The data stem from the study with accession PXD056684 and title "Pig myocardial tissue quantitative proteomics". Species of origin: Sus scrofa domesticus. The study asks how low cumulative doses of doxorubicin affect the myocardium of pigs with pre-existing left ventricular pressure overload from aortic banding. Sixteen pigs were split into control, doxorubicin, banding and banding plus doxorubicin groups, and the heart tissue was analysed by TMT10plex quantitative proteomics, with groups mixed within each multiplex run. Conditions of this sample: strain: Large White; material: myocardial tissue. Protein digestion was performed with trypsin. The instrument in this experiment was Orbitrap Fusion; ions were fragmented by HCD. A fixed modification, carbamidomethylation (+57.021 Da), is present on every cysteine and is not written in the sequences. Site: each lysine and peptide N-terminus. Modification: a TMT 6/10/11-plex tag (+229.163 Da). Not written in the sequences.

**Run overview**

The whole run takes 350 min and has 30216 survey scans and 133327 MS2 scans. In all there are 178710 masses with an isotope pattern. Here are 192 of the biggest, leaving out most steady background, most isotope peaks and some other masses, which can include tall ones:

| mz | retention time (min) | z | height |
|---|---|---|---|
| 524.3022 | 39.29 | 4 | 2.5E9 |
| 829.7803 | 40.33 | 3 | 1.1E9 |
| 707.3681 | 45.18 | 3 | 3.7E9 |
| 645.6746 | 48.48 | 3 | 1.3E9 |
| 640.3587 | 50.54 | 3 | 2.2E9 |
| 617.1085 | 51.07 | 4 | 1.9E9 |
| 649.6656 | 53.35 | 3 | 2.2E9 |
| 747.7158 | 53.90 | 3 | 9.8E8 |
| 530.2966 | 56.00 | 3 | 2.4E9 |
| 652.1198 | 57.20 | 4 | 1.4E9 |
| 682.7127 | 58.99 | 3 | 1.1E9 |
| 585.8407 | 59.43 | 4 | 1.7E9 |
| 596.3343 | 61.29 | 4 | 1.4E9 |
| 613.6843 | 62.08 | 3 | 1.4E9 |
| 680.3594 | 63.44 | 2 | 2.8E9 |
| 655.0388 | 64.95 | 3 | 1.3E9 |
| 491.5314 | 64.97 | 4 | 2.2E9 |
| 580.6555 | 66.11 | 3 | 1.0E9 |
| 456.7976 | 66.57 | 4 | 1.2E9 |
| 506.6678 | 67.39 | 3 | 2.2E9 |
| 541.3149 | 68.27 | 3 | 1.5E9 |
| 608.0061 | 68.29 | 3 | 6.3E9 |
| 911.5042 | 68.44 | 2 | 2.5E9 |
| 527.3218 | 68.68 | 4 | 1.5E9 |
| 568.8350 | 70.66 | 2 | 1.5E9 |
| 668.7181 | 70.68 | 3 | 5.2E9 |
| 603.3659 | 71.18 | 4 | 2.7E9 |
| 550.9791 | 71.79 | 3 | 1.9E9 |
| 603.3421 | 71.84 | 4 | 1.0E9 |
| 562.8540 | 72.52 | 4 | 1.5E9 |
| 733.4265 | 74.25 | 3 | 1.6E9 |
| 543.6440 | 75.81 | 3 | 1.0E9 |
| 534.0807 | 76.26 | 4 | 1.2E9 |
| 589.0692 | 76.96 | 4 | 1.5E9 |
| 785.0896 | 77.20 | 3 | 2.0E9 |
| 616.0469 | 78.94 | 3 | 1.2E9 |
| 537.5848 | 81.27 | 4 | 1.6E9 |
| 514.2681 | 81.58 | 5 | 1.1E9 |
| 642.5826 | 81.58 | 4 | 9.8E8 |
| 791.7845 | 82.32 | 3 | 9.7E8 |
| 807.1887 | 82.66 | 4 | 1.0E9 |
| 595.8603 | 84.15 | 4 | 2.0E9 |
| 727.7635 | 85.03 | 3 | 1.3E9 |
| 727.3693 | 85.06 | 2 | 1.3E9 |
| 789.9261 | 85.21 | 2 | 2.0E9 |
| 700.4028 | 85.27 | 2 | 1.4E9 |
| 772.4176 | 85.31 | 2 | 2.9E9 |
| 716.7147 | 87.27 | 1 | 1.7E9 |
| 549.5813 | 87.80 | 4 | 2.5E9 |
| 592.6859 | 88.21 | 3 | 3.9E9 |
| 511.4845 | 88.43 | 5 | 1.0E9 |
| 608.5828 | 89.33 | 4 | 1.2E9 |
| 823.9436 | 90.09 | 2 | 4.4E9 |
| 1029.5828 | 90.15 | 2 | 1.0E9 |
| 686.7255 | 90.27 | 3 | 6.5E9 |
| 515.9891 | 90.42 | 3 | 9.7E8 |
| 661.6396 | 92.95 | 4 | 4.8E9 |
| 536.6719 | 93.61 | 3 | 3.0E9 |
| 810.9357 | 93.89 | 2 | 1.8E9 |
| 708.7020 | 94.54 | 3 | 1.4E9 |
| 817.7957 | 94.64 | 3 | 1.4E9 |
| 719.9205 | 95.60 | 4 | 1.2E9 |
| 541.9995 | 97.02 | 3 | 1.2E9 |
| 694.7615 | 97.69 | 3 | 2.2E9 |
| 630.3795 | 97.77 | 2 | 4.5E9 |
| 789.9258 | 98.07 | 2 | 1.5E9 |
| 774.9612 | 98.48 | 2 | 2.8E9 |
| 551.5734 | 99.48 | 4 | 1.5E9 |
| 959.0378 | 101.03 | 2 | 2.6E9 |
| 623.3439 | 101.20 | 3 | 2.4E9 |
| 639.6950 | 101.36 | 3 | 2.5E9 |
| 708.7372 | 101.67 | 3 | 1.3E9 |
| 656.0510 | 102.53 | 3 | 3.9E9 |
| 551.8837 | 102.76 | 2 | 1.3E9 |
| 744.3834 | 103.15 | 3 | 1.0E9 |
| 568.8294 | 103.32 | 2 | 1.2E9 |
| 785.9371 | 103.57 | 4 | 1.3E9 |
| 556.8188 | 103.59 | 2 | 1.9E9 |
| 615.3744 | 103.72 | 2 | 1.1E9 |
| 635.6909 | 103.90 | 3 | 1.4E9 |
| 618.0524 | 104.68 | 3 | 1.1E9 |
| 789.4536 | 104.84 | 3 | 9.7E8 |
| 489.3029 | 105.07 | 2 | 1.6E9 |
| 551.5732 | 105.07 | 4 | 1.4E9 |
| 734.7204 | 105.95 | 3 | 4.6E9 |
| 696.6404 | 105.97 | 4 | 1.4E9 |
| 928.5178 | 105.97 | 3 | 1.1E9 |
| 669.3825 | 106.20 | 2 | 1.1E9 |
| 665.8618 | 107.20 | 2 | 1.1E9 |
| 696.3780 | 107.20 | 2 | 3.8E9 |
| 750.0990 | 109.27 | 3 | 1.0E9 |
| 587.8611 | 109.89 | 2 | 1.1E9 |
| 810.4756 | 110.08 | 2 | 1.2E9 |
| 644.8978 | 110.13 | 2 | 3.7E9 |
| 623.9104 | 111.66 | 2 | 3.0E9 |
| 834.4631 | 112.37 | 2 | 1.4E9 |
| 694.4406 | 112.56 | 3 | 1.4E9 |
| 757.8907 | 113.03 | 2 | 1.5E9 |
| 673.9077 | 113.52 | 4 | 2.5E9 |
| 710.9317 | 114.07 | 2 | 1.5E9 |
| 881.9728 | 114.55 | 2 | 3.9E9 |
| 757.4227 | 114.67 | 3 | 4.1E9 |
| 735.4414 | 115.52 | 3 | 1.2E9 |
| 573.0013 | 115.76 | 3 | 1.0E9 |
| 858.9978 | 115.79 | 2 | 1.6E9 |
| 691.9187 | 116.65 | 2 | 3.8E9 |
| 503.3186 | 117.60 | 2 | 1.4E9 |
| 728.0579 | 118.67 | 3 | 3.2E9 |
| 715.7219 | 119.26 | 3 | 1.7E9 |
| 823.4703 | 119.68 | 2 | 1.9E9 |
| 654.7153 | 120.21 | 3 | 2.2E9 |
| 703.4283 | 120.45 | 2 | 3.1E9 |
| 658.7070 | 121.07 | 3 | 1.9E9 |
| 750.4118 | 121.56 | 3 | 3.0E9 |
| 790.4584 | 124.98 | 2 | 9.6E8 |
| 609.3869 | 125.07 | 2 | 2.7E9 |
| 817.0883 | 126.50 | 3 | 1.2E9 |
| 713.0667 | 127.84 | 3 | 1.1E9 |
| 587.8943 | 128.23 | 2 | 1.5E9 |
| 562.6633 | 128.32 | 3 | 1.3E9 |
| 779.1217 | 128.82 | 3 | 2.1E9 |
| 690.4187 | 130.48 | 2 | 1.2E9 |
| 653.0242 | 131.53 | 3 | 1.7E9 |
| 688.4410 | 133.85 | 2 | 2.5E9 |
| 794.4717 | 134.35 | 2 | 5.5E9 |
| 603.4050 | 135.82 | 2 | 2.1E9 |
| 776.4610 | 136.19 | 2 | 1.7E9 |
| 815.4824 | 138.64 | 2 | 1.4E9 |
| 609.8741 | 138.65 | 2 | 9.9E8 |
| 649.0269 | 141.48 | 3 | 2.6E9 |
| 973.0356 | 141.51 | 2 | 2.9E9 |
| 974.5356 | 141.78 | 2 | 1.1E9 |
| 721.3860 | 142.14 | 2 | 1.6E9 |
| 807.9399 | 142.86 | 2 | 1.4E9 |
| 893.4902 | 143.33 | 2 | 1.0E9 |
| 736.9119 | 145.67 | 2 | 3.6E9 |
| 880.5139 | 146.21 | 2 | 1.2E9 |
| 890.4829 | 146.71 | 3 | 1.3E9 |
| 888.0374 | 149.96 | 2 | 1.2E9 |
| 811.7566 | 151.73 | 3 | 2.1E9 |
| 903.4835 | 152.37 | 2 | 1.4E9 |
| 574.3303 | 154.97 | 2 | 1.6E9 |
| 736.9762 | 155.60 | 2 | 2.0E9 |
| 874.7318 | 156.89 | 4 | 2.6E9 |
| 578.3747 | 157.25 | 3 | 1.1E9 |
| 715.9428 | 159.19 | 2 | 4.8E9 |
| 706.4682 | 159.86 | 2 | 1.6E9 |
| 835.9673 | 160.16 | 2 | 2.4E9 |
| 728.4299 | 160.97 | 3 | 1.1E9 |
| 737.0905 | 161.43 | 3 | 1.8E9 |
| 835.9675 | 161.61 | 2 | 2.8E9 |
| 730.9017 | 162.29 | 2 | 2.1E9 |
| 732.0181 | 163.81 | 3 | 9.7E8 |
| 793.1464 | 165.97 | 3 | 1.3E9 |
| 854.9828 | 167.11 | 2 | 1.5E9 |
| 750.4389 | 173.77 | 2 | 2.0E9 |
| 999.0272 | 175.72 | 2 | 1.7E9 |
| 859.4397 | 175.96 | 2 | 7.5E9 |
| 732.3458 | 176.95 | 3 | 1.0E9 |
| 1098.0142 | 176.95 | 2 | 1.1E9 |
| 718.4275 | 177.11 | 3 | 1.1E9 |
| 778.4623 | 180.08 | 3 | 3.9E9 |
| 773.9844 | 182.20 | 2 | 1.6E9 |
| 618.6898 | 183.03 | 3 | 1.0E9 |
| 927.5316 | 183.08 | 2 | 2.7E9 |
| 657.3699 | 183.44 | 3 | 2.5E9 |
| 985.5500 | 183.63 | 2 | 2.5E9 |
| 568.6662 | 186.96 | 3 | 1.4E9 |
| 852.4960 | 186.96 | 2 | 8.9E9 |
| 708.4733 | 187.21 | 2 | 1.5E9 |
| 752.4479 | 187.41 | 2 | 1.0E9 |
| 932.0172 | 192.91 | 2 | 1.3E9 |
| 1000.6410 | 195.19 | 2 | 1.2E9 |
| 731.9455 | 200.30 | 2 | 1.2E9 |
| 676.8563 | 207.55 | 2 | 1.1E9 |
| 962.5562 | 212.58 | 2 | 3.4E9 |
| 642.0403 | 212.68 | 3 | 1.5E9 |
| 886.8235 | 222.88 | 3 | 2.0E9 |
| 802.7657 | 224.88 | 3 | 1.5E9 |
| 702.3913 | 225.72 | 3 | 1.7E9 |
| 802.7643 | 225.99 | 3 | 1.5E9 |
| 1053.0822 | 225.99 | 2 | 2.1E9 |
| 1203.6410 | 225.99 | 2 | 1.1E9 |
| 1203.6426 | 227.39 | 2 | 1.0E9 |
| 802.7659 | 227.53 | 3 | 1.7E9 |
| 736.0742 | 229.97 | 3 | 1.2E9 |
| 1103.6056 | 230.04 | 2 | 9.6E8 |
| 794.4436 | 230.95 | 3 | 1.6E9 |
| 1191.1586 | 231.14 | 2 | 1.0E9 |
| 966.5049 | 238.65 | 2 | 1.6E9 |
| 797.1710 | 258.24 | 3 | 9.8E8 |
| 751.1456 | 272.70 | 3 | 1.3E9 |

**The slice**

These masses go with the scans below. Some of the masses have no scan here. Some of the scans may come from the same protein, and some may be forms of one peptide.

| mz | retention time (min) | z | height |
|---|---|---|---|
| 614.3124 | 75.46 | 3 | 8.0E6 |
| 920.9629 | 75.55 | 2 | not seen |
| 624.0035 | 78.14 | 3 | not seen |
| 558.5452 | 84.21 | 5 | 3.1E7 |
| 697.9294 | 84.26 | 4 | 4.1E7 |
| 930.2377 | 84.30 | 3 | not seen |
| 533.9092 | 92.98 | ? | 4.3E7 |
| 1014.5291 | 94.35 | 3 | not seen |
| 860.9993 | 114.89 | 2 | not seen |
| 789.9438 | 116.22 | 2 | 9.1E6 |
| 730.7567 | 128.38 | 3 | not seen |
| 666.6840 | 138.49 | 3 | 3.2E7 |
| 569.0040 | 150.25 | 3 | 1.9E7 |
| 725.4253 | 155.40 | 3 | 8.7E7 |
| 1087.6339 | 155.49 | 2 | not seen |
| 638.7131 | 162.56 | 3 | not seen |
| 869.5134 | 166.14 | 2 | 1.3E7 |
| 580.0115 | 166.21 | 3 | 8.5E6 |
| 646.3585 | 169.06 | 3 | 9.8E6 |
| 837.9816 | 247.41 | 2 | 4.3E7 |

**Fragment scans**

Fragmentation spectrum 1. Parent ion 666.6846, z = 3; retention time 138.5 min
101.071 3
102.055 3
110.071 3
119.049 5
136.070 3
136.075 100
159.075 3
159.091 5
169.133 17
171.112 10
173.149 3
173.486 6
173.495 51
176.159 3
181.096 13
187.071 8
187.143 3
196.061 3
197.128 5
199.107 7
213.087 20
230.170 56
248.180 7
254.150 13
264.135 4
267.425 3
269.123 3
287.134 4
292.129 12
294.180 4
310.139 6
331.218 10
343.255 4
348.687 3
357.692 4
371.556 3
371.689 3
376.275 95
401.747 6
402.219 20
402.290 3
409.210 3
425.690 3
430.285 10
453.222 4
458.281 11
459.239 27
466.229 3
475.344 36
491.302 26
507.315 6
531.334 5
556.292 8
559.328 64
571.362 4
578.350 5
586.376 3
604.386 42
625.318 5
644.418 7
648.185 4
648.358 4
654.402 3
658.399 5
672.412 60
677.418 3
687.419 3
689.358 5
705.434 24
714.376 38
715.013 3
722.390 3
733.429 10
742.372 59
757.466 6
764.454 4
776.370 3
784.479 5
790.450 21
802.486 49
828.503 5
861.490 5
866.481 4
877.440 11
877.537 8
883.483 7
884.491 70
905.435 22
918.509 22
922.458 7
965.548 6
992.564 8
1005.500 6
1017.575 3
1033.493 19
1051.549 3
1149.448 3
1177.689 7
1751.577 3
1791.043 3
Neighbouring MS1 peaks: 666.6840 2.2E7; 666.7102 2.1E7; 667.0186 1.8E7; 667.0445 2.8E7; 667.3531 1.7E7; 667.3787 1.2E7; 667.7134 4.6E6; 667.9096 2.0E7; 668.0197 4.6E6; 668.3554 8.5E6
Candidate peptides:
  GDGPWYQYPTIDK	very high
Peak annotations:
mz,ion
101.071,immonium Q
136.075,immonium Y
159.091,immonium W
230.170,cleaved tag
294.180,y3-NH3++
376.275,y1
401.747,y5++
402.219,b2
459.239,b3
491.302,y2
556.292,b4
586.376,y3-H2O
604.386,y3
687.419,y4-H2O
705.434,y4
714.376,a5
742.372,b5
784.479,y5-H2O
802.486,y5
877.440,a6
905.435,b6
965.548,y6
1005.500,a7
1033.493,b7
Probable second peptide in the scan: TVEIPDPVGAGEEVK [z=3] - b2 430.285, y2 475.344, b3 559.328, b4 672.412, y4 733.429, y5 790.450, y6 861.490, b6 884.491, y7 918.509, y8 1017.575

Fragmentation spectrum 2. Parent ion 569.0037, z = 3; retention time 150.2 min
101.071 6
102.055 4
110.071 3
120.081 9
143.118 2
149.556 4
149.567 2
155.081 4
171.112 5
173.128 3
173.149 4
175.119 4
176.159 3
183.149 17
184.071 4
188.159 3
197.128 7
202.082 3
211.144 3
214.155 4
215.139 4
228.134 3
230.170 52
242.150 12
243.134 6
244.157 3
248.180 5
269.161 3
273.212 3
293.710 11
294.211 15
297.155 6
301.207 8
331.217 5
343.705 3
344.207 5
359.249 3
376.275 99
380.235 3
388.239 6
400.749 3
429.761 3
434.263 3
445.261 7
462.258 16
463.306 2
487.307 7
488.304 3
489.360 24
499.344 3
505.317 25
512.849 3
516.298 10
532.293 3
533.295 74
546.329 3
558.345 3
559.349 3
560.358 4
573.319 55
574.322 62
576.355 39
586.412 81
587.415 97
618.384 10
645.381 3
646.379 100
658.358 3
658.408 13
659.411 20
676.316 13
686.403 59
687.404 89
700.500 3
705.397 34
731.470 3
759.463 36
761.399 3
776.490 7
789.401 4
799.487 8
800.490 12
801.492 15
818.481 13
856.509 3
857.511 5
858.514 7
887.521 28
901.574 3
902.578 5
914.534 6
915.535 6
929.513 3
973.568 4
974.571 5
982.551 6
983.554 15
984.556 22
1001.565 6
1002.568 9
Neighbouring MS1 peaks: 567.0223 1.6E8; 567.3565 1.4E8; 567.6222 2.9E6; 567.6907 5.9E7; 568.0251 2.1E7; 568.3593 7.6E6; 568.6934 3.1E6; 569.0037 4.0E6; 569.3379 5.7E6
Candidate peptides:
  TMAILQIEAEK	very high
Peak annotations:
mz,ion
101.071,immonium Q
102.055,immonium E
230.170,cleaved tag
244.157,y2-H2O++
331.217,b1
359.249,y1-NH3
376.275,y1
434.263,a2
462.258,b2
487.307,y2-H2O
505.317,y2
533.295,b3
558.345,y3-H2O
576.355,y3
618.384,a4
646.379,b4
705.397,y4
731.470,a5
759.463,b5
818.481,y5
887.521,b6
929.513,y6-NH3

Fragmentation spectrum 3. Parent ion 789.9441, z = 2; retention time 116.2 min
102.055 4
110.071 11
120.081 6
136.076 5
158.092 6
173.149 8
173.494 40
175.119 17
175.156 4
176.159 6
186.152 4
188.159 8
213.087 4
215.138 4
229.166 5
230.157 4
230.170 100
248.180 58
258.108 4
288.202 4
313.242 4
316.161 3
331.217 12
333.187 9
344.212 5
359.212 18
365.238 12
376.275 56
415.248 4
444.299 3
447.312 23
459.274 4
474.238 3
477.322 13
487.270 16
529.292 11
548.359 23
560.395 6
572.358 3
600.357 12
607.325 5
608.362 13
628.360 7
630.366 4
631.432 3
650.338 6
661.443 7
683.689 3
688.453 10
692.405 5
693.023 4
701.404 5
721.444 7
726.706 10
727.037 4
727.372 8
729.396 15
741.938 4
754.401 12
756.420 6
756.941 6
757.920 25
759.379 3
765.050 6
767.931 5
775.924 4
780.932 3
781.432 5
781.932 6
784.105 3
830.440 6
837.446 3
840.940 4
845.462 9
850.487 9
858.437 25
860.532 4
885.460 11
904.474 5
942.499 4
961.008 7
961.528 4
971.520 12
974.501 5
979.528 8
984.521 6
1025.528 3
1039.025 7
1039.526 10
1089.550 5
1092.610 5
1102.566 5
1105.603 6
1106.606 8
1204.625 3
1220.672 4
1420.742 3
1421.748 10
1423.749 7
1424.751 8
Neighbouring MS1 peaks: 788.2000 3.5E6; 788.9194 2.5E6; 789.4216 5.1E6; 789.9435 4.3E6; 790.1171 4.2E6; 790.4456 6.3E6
Candidate peptides:
  EQLEEIMTK	very high
Peak annotations:
mz,ion
102.055,immonium E
230.170,cleaved tag
331.217,a1
359.212,b1
376.275,y1
459.274,a2
477.322,y2
487.270,b2
572.358,a3
600.357,b3
608.362,y3
701.404,a4
721.444,y4
729.396,b4
780.932,p-H2O++
781.432,p-NH3++
781.932,p-NH3++ isotope
830.440,a5
850.487,y5
858.437,b5
961.528,y6-H2O
971.520,b6
979.528,y6
1092.610,y7
1102.566,b7
1220.672,y8

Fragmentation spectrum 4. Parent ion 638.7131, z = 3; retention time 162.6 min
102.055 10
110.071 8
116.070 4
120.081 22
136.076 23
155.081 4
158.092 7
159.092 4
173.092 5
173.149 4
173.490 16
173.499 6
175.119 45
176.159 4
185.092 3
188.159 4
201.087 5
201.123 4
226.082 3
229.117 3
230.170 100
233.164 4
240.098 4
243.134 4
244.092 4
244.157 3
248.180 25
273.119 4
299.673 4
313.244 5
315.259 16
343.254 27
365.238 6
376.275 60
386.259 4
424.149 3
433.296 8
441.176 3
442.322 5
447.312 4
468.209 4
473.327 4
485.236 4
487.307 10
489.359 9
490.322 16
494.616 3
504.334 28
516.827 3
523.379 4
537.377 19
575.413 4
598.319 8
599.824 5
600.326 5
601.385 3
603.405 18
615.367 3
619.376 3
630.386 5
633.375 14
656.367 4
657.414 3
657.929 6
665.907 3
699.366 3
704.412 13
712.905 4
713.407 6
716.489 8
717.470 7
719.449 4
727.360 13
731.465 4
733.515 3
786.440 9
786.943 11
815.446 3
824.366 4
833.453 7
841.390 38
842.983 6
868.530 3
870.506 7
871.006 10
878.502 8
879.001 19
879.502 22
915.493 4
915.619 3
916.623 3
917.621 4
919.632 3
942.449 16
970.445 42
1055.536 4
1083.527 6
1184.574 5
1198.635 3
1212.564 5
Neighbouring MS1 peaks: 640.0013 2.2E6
Candidate peptides:
  LFIIKPSGFYDR	very high
Peak annotations:
mz,ion
120.081,immonium F
136.076,immonium Y
158.092,y1-NH3
175.119,y1
230.170,cleaved tag
273.119,y2-NH3
315.259,a1
343.254,b1
490.322,b2
537.377,b5++
575.413,a3
599.824,y8++
600.326,y8++ isotope
603.405,b3
656.367,y9++
657.929,b8++
712.905,y10++
713.407,y10++ isotope
716.489,b4
731.465,b9++
786.440,y11++
786.943,y11++ isotope
841.390,y7
870.506,b11++
871.006,b11++ isotope
1198.635,y8

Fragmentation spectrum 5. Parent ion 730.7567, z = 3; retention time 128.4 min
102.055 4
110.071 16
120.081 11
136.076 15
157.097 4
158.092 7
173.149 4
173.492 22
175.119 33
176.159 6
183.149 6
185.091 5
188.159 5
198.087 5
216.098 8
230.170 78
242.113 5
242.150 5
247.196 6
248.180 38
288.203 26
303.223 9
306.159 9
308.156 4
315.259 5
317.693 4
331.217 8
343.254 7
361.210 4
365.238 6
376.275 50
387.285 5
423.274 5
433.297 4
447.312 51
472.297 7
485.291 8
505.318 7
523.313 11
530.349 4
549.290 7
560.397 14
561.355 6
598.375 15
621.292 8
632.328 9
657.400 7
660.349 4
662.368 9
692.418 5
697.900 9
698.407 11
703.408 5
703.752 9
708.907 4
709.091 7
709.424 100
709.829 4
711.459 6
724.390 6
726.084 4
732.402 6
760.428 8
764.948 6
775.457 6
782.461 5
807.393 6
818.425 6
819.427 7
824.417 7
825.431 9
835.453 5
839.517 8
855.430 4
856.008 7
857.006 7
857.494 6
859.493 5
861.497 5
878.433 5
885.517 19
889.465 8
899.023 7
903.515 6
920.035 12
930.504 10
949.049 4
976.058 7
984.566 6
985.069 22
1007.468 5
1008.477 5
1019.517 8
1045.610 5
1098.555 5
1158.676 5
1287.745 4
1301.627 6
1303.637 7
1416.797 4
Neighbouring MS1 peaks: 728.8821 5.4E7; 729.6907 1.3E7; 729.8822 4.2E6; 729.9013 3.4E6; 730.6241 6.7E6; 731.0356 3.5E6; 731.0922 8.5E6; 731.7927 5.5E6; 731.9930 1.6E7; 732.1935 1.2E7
Candidate peptides:
  TM(ox)AILQIEAEKAELR	very high
Peak annotations:
mz,ion
102.055,immonium E
158.092,y1-NH3
175.119,y1
230.170,cleaved tag
288.203,y2
303.223,a1
331.217,b1
423.274,y5++
485.291,b3-CH4SO
523.313,y7++
549.290,b3
598.375,b4-CH4SO
662.368,b4
709.424,p-CH4SO+++
711.459,b5-CH4SO
764.948,y11++
775.457,b5
839.517,b6-CH4SO
857.006,y13++
903.515,b6
1045.610,y7
1287.745,y9

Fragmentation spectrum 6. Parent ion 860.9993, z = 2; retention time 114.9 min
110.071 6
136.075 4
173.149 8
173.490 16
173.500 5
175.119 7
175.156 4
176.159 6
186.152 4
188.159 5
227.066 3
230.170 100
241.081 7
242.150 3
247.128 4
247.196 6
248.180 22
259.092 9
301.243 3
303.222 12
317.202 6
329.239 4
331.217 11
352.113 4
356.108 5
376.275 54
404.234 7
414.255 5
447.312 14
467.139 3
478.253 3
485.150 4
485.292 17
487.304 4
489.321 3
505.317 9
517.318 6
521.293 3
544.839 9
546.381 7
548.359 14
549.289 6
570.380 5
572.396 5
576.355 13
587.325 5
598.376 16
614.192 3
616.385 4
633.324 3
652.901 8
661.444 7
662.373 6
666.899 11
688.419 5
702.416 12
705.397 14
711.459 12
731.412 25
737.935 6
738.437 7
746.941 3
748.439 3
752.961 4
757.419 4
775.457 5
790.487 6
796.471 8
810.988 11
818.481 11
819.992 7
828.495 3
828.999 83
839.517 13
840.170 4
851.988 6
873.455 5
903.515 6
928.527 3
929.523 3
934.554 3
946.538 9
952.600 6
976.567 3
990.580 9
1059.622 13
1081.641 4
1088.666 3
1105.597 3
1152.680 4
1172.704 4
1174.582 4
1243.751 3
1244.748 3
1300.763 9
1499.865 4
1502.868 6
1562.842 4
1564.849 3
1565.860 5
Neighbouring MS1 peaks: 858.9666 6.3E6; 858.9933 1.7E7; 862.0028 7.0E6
Compared with scan 2, this peptide measures about 15.99 Da heavier. The peaks in common include that scan's b1, y1, y2, y3, y4 and y5. Moved by the same mass: that scan's b2 to 478.253, b3 to 549.289, b4 to 662.373, b5 to 775.457, b6 to 903.515.
Candidate peptides:
  TM(ox)AILQIEAEK	very high
Peak annotations:
mz,ion
230.170,cleaved tag
303.222,a1
331.217,b1
376.275,y1
414.255,b2-CH4SO
478.253,b2
485.292,b3-CH4SO
487.304,y2-H2O
505.317,y2
521.293,a3
549.289,b3
576.355,y3
598.376,b4-CH4SO
662.373,b4
705.397,y4
711.459,b5-CH4SO
775.457,b5
818.481,y5
828.999,p-CH4SO++
839.517,b6-CH4SO
851.988,p-H2O++
903.515,b6
928.527,y6-H2O
929.523,y6-H2O isotope
946.538,y6
952.600,b7-CH4SO
1059.622,y7
1081.641,b8-CH4SO
1152.680,b9-CH4SO
1172.704,y8
1243.751,y9
1244.748,y9 isotope

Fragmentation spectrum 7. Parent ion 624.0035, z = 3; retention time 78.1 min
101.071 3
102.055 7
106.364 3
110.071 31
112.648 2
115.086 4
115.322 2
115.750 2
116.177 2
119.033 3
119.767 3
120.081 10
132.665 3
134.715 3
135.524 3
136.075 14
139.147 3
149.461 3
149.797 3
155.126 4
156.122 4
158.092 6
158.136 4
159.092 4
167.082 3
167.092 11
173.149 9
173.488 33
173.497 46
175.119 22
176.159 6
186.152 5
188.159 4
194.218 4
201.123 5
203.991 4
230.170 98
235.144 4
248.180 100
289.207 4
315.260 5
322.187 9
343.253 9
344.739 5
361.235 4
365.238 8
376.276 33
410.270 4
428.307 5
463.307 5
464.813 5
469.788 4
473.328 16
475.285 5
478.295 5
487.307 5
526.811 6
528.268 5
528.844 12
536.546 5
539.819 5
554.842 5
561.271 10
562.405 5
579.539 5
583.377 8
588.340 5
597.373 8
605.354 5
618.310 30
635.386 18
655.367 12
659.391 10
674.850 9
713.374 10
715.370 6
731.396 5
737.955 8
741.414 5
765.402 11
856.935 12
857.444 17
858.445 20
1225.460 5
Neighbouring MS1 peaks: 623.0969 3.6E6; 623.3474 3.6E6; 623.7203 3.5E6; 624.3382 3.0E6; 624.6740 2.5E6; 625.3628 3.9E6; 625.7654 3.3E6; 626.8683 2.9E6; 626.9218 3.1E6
Candidate peptides:
  SEDSDKDILFSR	high
Peak annotations:
mz,ion
102.055,immonium E
120.081,immonium F
158.092,y1-NH3
175.119,y1
230.170,cleaved tag
289.207,a1
561.271,b3
618.310,b7++
635.386,y5
655.367,y9++
674.850,b8++
731.396,b9++

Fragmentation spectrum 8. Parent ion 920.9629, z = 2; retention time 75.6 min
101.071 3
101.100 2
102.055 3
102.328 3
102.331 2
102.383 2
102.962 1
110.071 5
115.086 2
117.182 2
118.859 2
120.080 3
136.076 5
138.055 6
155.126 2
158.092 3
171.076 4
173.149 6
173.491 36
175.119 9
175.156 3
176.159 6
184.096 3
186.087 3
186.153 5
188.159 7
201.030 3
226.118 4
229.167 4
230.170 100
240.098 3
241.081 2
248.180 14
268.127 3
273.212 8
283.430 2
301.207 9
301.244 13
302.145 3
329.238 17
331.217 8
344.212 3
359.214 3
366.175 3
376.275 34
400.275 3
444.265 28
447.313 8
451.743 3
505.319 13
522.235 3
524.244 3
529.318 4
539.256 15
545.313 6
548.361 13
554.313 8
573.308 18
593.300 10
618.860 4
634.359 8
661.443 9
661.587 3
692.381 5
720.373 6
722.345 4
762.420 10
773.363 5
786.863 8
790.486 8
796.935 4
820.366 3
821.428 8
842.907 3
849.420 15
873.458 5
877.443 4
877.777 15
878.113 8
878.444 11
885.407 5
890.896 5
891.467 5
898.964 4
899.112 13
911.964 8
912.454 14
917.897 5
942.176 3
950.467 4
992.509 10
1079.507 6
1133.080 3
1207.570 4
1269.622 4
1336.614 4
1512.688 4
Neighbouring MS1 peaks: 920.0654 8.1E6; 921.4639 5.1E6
Candidate peptides:
  VDEFETEQEEK	very high
Peak annotations:
mz,ion
101.071,immonium Q
102.055,immonium E
120.080,immonium F
230.170,cleaved tag
301.244,a1
329.238,b1
376.275,y1
444.265,b2
505.319,y2
545.313,a3
573.308,b3
634.359,y3
692.381,a4
720.373,b4
762.420,y4
821.428,a5
849.420,b5
873.458,y5-H2O
891.467,y5
911.964,p-H2O++
912.454,p-NH3++
950.467,b6
992.509,y6
1079.507,b7
1207.570,b8
1336.614,b9
1512.688,y10

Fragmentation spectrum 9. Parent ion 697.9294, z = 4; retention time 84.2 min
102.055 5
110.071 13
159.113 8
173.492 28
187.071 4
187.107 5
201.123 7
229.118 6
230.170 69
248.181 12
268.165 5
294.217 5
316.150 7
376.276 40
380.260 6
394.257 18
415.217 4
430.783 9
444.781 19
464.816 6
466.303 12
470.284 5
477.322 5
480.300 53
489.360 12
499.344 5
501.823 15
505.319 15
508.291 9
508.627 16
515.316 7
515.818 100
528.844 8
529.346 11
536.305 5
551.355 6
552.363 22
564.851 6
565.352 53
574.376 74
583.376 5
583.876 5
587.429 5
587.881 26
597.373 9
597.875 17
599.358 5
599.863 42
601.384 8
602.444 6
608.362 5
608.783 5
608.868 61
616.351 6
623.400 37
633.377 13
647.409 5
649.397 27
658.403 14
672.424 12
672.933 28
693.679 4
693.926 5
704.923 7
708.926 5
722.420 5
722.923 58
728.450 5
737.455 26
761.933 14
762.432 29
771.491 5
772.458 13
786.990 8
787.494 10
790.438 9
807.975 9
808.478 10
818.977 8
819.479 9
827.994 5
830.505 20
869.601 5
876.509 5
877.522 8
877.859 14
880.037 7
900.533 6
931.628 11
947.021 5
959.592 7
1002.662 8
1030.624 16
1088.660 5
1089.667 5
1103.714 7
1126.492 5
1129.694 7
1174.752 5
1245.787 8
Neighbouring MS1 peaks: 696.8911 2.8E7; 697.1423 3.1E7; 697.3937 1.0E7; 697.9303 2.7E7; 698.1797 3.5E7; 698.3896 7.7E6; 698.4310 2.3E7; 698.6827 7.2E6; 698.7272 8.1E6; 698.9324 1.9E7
Candidate peptides:
  KAETAAVSVEVAATAKPTK	very high
Peak annotations:
mz,ion
102.055,immonium E
159.113,internal-VS-CO
187.107,internal-VS
201.123,internal-VE-CO
229.118,internal-VE
230.170,cleaved tag
294.217,b1++
316.150,internal-SVE
376.276,y1
394.257,b3++
415.217,internal-VSVE
444.781,b4++
477.322,y2
480.300,b5++
515.818,b6++
552.363,y6++
565.352,b7++
574.376,y3
587.429,b1
587.881,y7++
599.863,b8-H2O++
601.384,internal-ATAK
608.868,b8++
623.400,y8++
649.397,b9-H2O++
658.403,b9++
672.933,y9++
722.923,b10++
728.450,y10-H2O++
737.455,y10++
772.458,b11++
786.990,y11++
787.494,y11++ isotope
807.975,b12++
808.478,b12++ isotope
830.505,y12++
880.037,y13++
931.628,y4
959.592,b5
1002.662,y5
1030.624,b6
1103.714,y6
1129.694,b7
1174.752,y7
1245.787,y8

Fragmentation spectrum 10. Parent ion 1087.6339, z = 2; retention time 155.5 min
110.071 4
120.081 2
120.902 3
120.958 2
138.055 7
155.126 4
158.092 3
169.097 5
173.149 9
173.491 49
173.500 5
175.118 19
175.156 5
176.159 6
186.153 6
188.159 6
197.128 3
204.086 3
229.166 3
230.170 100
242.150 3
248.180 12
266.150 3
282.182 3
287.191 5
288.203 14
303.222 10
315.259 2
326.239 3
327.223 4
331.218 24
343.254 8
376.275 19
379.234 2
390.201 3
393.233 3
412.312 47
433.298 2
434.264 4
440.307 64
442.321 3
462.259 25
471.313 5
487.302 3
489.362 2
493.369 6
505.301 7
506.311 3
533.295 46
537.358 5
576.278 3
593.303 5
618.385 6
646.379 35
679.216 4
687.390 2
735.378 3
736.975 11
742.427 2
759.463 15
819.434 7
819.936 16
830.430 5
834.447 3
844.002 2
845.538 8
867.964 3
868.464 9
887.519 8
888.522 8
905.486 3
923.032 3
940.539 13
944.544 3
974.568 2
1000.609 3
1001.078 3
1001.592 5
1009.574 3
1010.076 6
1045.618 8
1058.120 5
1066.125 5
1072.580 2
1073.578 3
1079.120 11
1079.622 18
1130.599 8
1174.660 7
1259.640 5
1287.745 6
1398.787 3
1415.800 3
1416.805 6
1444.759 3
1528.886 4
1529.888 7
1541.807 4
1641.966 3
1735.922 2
Against scan 5, the neutral mass is about 16.00 Da lighter. Shared peaks include scan 5's b1, y1, y2, y7 and y9. Moved by the same mass: that scan's b3 to 533.295, b4 to 646.379, b5 to 759.463, b6 to 887.519.
Candidate peptides:
  TMAILQIEAEKAELR	very high
Peak annotations:
mz,ion
158.092,y1-NH3
175.118,y1
230.170,cleaved tag
288.203,y2
303.222,a1
331.218,b1
434.264,a2
462.259,b2
505.301,a3
533.295,b3
618.385,a4
646.379,b4
687.390,internal-EAEK
759.463,b5
844.002,b11++
845.538,y5
887.519,b6
888.522,b6 isotope
1000.609,b7
1045.618,y7
1079.120,p-NH3++
1079.622,p-NH3++ isotope
1174.660,y8
1287.745,y9
1398.787,y10-NH3
1415.800,y10
1528.886,y11
1529.888,y11 isotope
1641.966,y12

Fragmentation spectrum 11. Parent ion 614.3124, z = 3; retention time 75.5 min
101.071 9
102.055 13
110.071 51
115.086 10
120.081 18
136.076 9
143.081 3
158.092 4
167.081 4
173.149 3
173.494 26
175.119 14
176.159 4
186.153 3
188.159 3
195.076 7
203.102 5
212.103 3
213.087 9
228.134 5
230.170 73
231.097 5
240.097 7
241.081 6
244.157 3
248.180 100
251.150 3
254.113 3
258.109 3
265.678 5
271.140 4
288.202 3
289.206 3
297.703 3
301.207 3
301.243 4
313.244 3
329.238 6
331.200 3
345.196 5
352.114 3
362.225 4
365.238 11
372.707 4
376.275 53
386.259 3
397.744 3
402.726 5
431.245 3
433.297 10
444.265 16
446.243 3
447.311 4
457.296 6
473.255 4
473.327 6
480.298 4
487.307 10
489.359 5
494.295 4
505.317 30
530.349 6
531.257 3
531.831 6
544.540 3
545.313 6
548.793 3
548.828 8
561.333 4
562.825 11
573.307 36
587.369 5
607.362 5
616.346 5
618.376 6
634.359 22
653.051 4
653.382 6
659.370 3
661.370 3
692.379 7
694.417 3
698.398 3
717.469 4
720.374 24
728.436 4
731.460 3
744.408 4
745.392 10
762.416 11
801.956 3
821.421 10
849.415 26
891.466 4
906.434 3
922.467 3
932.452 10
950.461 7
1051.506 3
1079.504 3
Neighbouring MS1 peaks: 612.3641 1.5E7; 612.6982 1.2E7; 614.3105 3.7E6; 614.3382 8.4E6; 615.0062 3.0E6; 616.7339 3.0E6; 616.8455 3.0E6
The same neutral mass as scan 8, in a different charge state and at about the same time. Shared peaks include scan 8's b5, b6, b7, y1, y2, y3, y4 and y5.
Candidate peptides:
  VDEFETEQEEK	very high
Peak annotations:
mz,ion
101.071,immonium Q
102.055,immonium E
120.081,immonium F
230.170,cleaved tag
244.157,y2-H2O++
301.243,a1
329.238,b1
372.707,y4-H2O++
376.275,y1
444.265,b2
487.307,y2-H2O
505.317,y2
545.313,a3
573.307,b3
616.346,y3-H2O
634.359,y3
692.379,a4
720.374,b4
744.408,y4-H2O
745.392,y4-NH3
762.416,y4
821.421,a5
849.415,b5
891.466,y5
922.467,a6
932.452,b6-H2O
950.461,b6
1051.506,a7
1079.504,b7

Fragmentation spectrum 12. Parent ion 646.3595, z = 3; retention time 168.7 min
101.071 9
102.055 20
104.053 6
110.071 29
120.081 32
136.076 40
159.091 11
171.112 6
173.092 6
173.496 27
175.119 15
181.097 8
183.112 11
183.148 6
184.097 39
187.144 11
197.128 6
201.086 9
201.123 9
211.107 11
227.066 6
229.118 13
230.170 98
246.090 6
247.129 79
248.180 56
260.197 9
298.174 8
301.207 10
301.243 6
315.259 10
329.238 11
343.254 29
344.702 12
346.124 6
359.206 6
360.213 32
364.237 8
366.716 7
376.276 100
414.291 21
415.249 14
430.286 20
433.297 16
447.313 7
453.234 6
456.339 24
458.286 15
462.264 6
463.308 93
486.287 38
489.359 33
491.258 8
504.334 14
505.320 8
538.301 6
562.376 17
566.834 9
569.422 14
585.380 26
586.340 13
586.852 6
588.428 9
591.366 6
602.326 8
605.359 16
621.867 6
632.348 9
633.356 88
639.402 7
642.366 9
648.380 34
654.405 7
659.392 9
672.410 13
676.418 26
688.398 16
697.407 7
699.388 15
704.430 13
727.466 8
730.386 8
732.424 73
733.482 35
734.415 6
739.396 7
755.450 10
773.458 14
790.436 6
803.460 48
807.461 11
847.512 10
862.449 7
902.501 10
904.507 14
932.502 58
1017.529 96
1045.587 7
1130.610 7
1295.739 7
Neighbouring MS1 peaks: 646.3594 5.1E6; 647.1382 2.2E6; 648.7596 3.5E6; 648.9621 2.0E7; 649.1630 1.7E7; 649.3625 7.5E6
Candidate peptides:
  IIESTEDIMNVSK	very high
Peak annotations:
mz,ion
102.055,immonium E
104.053,immonium M
230.170,cleaved tag
315.259,a1
343.254,b1
346.124,internal-TED
376.276,y1
456.339,b2
463.308,y2
562.376,y3
585.380,b3
654.405,b4-H2O
659.392,y4-NH3
672.410,b4
676.418,y4
755.450,b5-H2O
773.458,b5
790.436,y5-NH3
807.461,y5
902.501,b6
1017.529,b7
1130.610,b8

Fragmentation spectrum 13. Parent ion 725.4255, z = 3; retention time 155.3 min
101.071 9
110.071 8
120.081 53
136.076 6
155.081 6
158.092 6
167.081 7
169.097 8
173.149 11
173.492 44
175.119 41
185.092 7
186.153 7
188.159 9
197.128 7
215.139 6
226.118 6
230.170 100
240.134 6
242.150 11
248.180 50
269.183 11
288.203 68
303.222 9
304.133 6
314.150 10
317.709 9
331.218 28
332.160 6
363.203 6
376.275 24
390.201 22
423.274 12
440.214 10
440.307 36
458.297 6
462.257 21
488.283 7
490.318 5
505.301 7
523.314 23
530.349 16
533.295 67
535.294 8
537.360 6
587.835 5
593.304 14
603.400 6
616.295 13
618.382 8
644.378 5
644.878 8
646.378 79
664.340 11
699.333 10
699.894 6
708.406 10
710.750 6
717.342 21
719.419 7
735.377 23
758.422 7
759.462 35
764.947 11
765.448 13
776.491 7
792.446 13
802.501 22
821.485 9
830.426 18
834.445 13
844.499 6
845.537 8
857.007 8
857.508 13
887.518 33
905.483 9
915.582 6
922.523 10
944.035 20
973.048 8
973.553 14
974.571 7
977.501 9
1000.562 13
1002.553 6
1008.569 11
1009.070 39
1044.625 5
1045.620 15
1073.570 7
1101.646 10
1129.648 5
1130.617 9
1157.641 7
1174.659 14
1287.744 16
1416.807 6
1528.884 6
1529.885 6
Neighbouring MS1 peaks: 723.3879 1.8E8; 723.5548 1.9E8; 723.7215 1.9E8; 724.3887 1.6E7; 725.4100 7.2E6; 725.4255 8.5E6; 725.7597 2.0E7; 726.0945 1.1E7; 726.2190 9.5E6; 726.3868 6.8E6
The same neutral mass as scan 10, in a different charge state and at about the same time. Shared peaks include that scan's b6, y1, y2, y5, y7, y8, y9 and y11.
Candidate peptides:
  TMAILQIEAEKAELR	very high
Peak annotations:
mz,ion
101.071,immonium Q
158.092,y1-NH3
175.119,y1
230.170,cleaved tag
242.150,internal-LQ
288.203,y2
303.222,a1
331.218,b1
423.274,y5++
462.257,b2
488.283,y4
505.301,a3
523.314,y7++
533.295,b3
587.835,y8++
618.382,a4
644.378,y9++
644.878,y9++ isotope
646.378,b4
699.894,y10-NH3++
708.406,y10++
719.419,p-H2O+++
759.462,b5
764.947,y11++
765.448,y11++ isotope
821.485,y12++
845.537,y5
857.007,y13++
857.508,y13++ isotope
887.518,b6
922.523,y14++
944.035,b13++
1045.620,y7
1101.646,a8
1129.648,b8
1157.641,y8-NH3
1174.659,y8
1287.744,y9
1528.884,y11
1529.885,y11 isotope

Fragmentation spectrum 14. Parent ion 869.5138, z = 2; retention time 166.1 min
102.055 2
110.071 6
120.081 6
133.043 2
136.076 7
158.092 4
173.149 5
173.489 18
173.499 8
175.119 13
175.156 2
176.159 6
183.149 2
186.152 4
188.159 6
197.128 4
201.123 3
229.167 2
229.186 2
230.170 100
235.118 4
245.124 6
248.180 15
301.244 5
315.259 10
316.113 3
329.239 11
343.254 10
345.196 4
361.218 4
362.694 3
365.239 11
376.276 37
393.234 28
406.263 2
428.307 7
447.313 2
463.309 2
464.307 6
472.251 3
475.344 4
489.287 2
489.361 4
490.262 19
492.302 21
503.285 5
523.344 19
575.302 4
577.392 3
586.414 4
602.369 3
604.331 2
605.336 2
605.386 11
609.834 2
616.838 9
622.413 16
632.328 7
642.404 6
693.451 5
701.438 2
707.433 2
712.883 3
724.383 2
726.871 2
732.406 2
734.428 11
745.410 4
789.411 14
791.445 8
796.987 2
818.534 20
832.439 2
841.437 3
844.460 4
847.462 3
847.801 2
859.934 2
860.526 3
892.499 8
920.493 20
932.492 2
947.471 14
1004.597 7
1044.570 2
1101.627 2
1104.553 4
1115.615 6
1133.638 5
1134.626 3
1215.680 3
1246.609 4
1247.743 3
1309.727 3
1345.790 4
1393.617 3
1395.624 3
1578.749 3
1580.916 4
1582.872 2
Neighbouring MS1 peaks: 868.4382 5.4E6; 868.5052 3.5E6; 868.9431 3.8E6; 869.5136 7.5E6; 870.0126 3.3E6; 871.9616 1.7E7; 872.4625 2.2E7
Candidate peptides:
  YVLEGEPVVFK	very high
Peak annotations:
mz,ion
102.055,immonium E
120.081,immonium F
136.076,immonium Y
230.170,cleaved tag
316.113,internal-EGE
365.239,a1
376.276,y1
393.234,b1
464.307,a2
492.302,b2
523.344,y2
577.392,a3
605.386,b3
622.413,y3
734.428,b4
791.445,b5
818.534,y5
892.499,a6
920.493,b6
1004.597,y7
1133.638,y8
1215.680,b9
1345.790,y10
Probable second peptide in the scan: ICELSDLADEVSR [z=2] - y1 175.119, y3 361.218, y4 490.262, b2 503.285, b3 632.328, b4 745.410, y7 789.411, b5 832.439, b6 947.471, y10 1104.553, y12 1393.617

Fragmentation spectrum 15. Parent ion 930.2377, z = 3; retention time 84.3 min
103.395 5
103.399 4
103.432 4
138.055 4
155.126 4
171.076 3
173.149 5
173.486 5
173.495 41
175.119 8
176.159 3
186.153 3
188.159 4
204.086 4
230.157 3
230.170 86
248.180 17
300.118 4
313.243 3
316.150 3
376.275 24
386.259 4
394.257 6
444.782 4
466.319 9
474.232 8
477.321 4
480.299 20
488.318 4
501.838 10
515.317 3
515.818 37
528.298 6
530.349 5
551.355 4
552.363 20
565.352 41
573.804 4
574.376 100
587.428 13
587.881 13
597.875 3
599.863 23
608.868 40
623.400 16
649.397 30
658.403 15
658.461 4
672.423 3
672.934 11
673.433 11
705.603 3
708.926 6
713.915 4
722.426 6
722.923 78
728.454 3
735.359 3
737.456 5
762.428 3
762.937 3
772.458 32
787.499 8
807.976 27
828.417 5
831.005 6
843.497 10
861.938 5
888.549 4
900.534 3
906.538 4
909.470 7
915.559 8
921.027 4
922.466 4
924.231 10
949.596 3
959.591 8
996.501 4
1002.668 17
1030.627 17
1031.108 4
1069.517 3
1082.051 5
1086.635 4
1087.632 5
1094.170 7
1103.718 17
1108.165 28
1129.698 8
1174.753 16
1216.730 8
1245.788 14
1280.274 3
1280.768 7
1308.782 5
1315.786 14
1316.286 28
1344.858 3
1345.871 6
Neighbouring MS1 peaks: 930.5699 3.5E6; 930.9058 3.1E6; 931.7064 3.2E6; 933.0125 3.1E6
The same neutral mass as scan 9, in a different charge state and at about the same time. The peaks in common include that scan's y6, y6++, y7, y7++, y8, y8++, y9++ and y10++.
Candidate peptides:
  KAETAAVSVEVAATAKPTK	very high
Peak annotations:
mz,ion
230.157,y2-H2O++
230.170,cleaved tag
316.150,internal-SVE
376.275,y1
394.257,b3++
444.782,b4++
466.319,y4++
477.321,y2
480.299,b5++
501.838,y5++
515.818,b6++
530.349,internal-TAK
552.363,y6++
565.352,b7++
574.376,y3
587.428,b1
587.881,y7++
599.863,b8-H2O++
608.868,b8++
623.400,y8++
649.397,b9-H2O++
658.403,b9++
658.461,b2
672.934,y9++
673.433,y9++ isotope
713.915,b10-H2O++
722.923,b10++
728.454,y10-H2O++
737.456,y10++
772.458,b11++
807.976,b12++
843.497,b13++
888.549,b4
915.559,y14++
921.027,b15-NH3++
924.231,p-H2O+++
959.591,b5
1002.668,y5
1030.627,b6
1103.718,y6
1108.165,b16++
1129.698,b7
1174.753,y7
1216.730,b8
1245.788,y8
1315.786,b9
1344.858,y9

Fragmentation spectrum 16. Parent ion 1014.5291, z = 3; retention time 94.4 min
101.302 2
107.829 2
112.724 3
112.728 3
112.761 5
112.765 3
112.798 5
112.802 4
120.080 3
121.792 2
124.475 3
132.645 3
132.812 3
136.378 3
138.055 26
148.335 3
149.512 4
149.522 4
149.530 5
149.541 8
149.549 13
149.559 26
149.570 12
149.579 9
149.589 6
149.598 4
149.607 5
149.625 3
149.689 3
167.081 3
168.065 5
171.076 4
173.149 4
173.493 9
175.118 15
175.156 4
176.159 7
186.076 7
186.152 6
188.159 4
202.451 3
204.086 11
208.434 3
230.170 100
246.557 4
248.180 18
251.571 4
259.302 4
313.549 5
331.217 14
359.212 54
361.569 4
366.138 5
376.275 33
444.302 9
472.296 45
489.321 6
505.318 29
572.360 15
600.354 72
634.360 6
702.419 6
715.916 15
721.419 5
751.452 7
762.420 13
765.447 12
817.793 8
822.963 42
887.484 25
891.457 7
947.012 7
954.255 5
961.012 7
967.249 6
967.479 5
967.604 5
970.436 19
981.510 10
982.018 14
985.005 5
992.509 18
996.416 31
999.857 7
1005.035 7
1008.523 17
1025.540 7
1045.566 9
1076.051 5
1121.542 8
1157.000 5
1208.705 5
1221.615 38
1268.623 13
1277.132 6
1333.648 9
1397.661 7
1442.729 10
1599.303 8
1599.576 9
Against scan 11, the neutral mass is about 1200.65 Da heavier. The peaks in common include scan 11's y1, y2, y3, y4 and y5.
Candidate peptides:
  ELQPSTSTKVDEFETEQEEK	very high
Peak annotations:
mz,ion
120.080,immonium F
230.170,cleaved tag
331.217,a1
359.212,b1
376.275,y1
444.302,a2
472.296,b2
505.318,y2
572.360,a3
600.354,b3
634.360,y3
715.916,b9++
762.420,y4
765.447,b10++
822.963,b11++
887.484,b12++
891.457,y5
961.012,b13++
985.005,y12++
992.509,y6
1008.523,p-H2O+++
1025.540,b14++
1121.542,y7
1221.615,y17++
1268.623,y8
1277.132,y18-NH3++
1333.648,b19++
1397.661,y9

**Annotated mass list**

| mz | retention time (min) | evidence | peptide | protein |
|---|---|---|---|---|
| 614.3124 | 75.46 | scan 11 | VDEFETEQEEK | Ig-like domain-containing protein (A0A8D1TAI4) |
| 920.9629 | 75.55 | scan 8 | VDEFETEQEEK | Ig-like domain-containing protein (A0A8D1TAI4) |
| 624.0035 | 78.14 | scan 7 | SEDSDKDILFSR | Ig-like domain-containing protein (A0A8D1TAI4) |
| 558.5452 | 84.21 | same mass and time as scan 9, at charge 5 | KAETAAVSVEVAATAKPTK | Ig-like domain-containing protein (A0A8D1TAI4) |
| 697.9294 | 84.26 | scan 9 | KAETAAVSVEVAATAKPTK | Ig-like domain-containing protein (A0A8D1TAI4) |
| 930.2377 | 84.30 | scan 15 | KAETAAVSVEVAATAKPTK | Ig-like domain-containing protein (A0A8D1TAI4) |
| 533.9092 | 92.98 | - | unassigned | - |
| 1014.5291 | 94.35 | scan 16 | ELQPSTSTKVDEFETEQEEK | Ig-like domain-containing protein (A0A8D1TAI4) |
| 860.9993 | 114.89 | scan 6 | TM(ox)AILQIEAEK | NDUFB5 |
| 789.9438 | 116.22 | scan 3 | EQLEEIMTK | Ig-like domain-containing protein (A0A8D1TAI4) |
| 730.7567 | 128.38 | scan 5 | TM(ox)AILQIEAEKAELR | NDUFB5 |
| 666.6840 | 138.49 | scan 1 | GDGPWYQYPTIDK | NDUFB5 |
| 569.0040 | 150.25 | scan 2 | TMAILQIEAEK | NDUFB5 |
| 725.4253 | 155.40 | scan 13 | TMAILQIEAEKAELR | NDUFB5 |
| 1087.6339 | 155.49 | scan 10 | TMAILQIEAEKAELR | NDUFB5 |
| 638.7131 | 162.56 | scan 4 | LFIIKPSGFYDR | NDUFB5 |
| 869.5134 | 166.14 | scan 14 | YVLEGEPVVFK | Ig-like domain-containing protein (A0A8D1TAI4) |
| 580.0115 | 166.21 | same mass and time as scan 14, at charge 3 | YVLEGEPVVFK | Ig-like domain-containing protein (A0A8D1TAI4) |
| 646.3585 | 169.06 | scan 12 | IIESTEDIMNVSK | Ig-like domain-containing protein (A0A8D1TAI4) |
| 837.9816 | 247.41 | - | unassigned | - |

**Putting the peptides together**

- Scans 1, 2, 4, 5, 6, 10 and 13: 4 peptides of NADH dehydrogenase [ubiquinone] 1 beta subcomplex subunit 5, mitochondrial (NDUFB5, A0A8D0U647). These scans cover residues 54-65, 136-150 and 164-176 of its 189 residues.
- Scans 3, 7, 8, 9, 11, 12, 14, 15 and 16: 7 peptides of Ig-like domain-containing protein (A0A8D1TAI4). These scans cover residues 548-566, 3495-3505, 3715-3726, 3820-3828, 3831-3843 and 3890-3909 of its 5582 residues.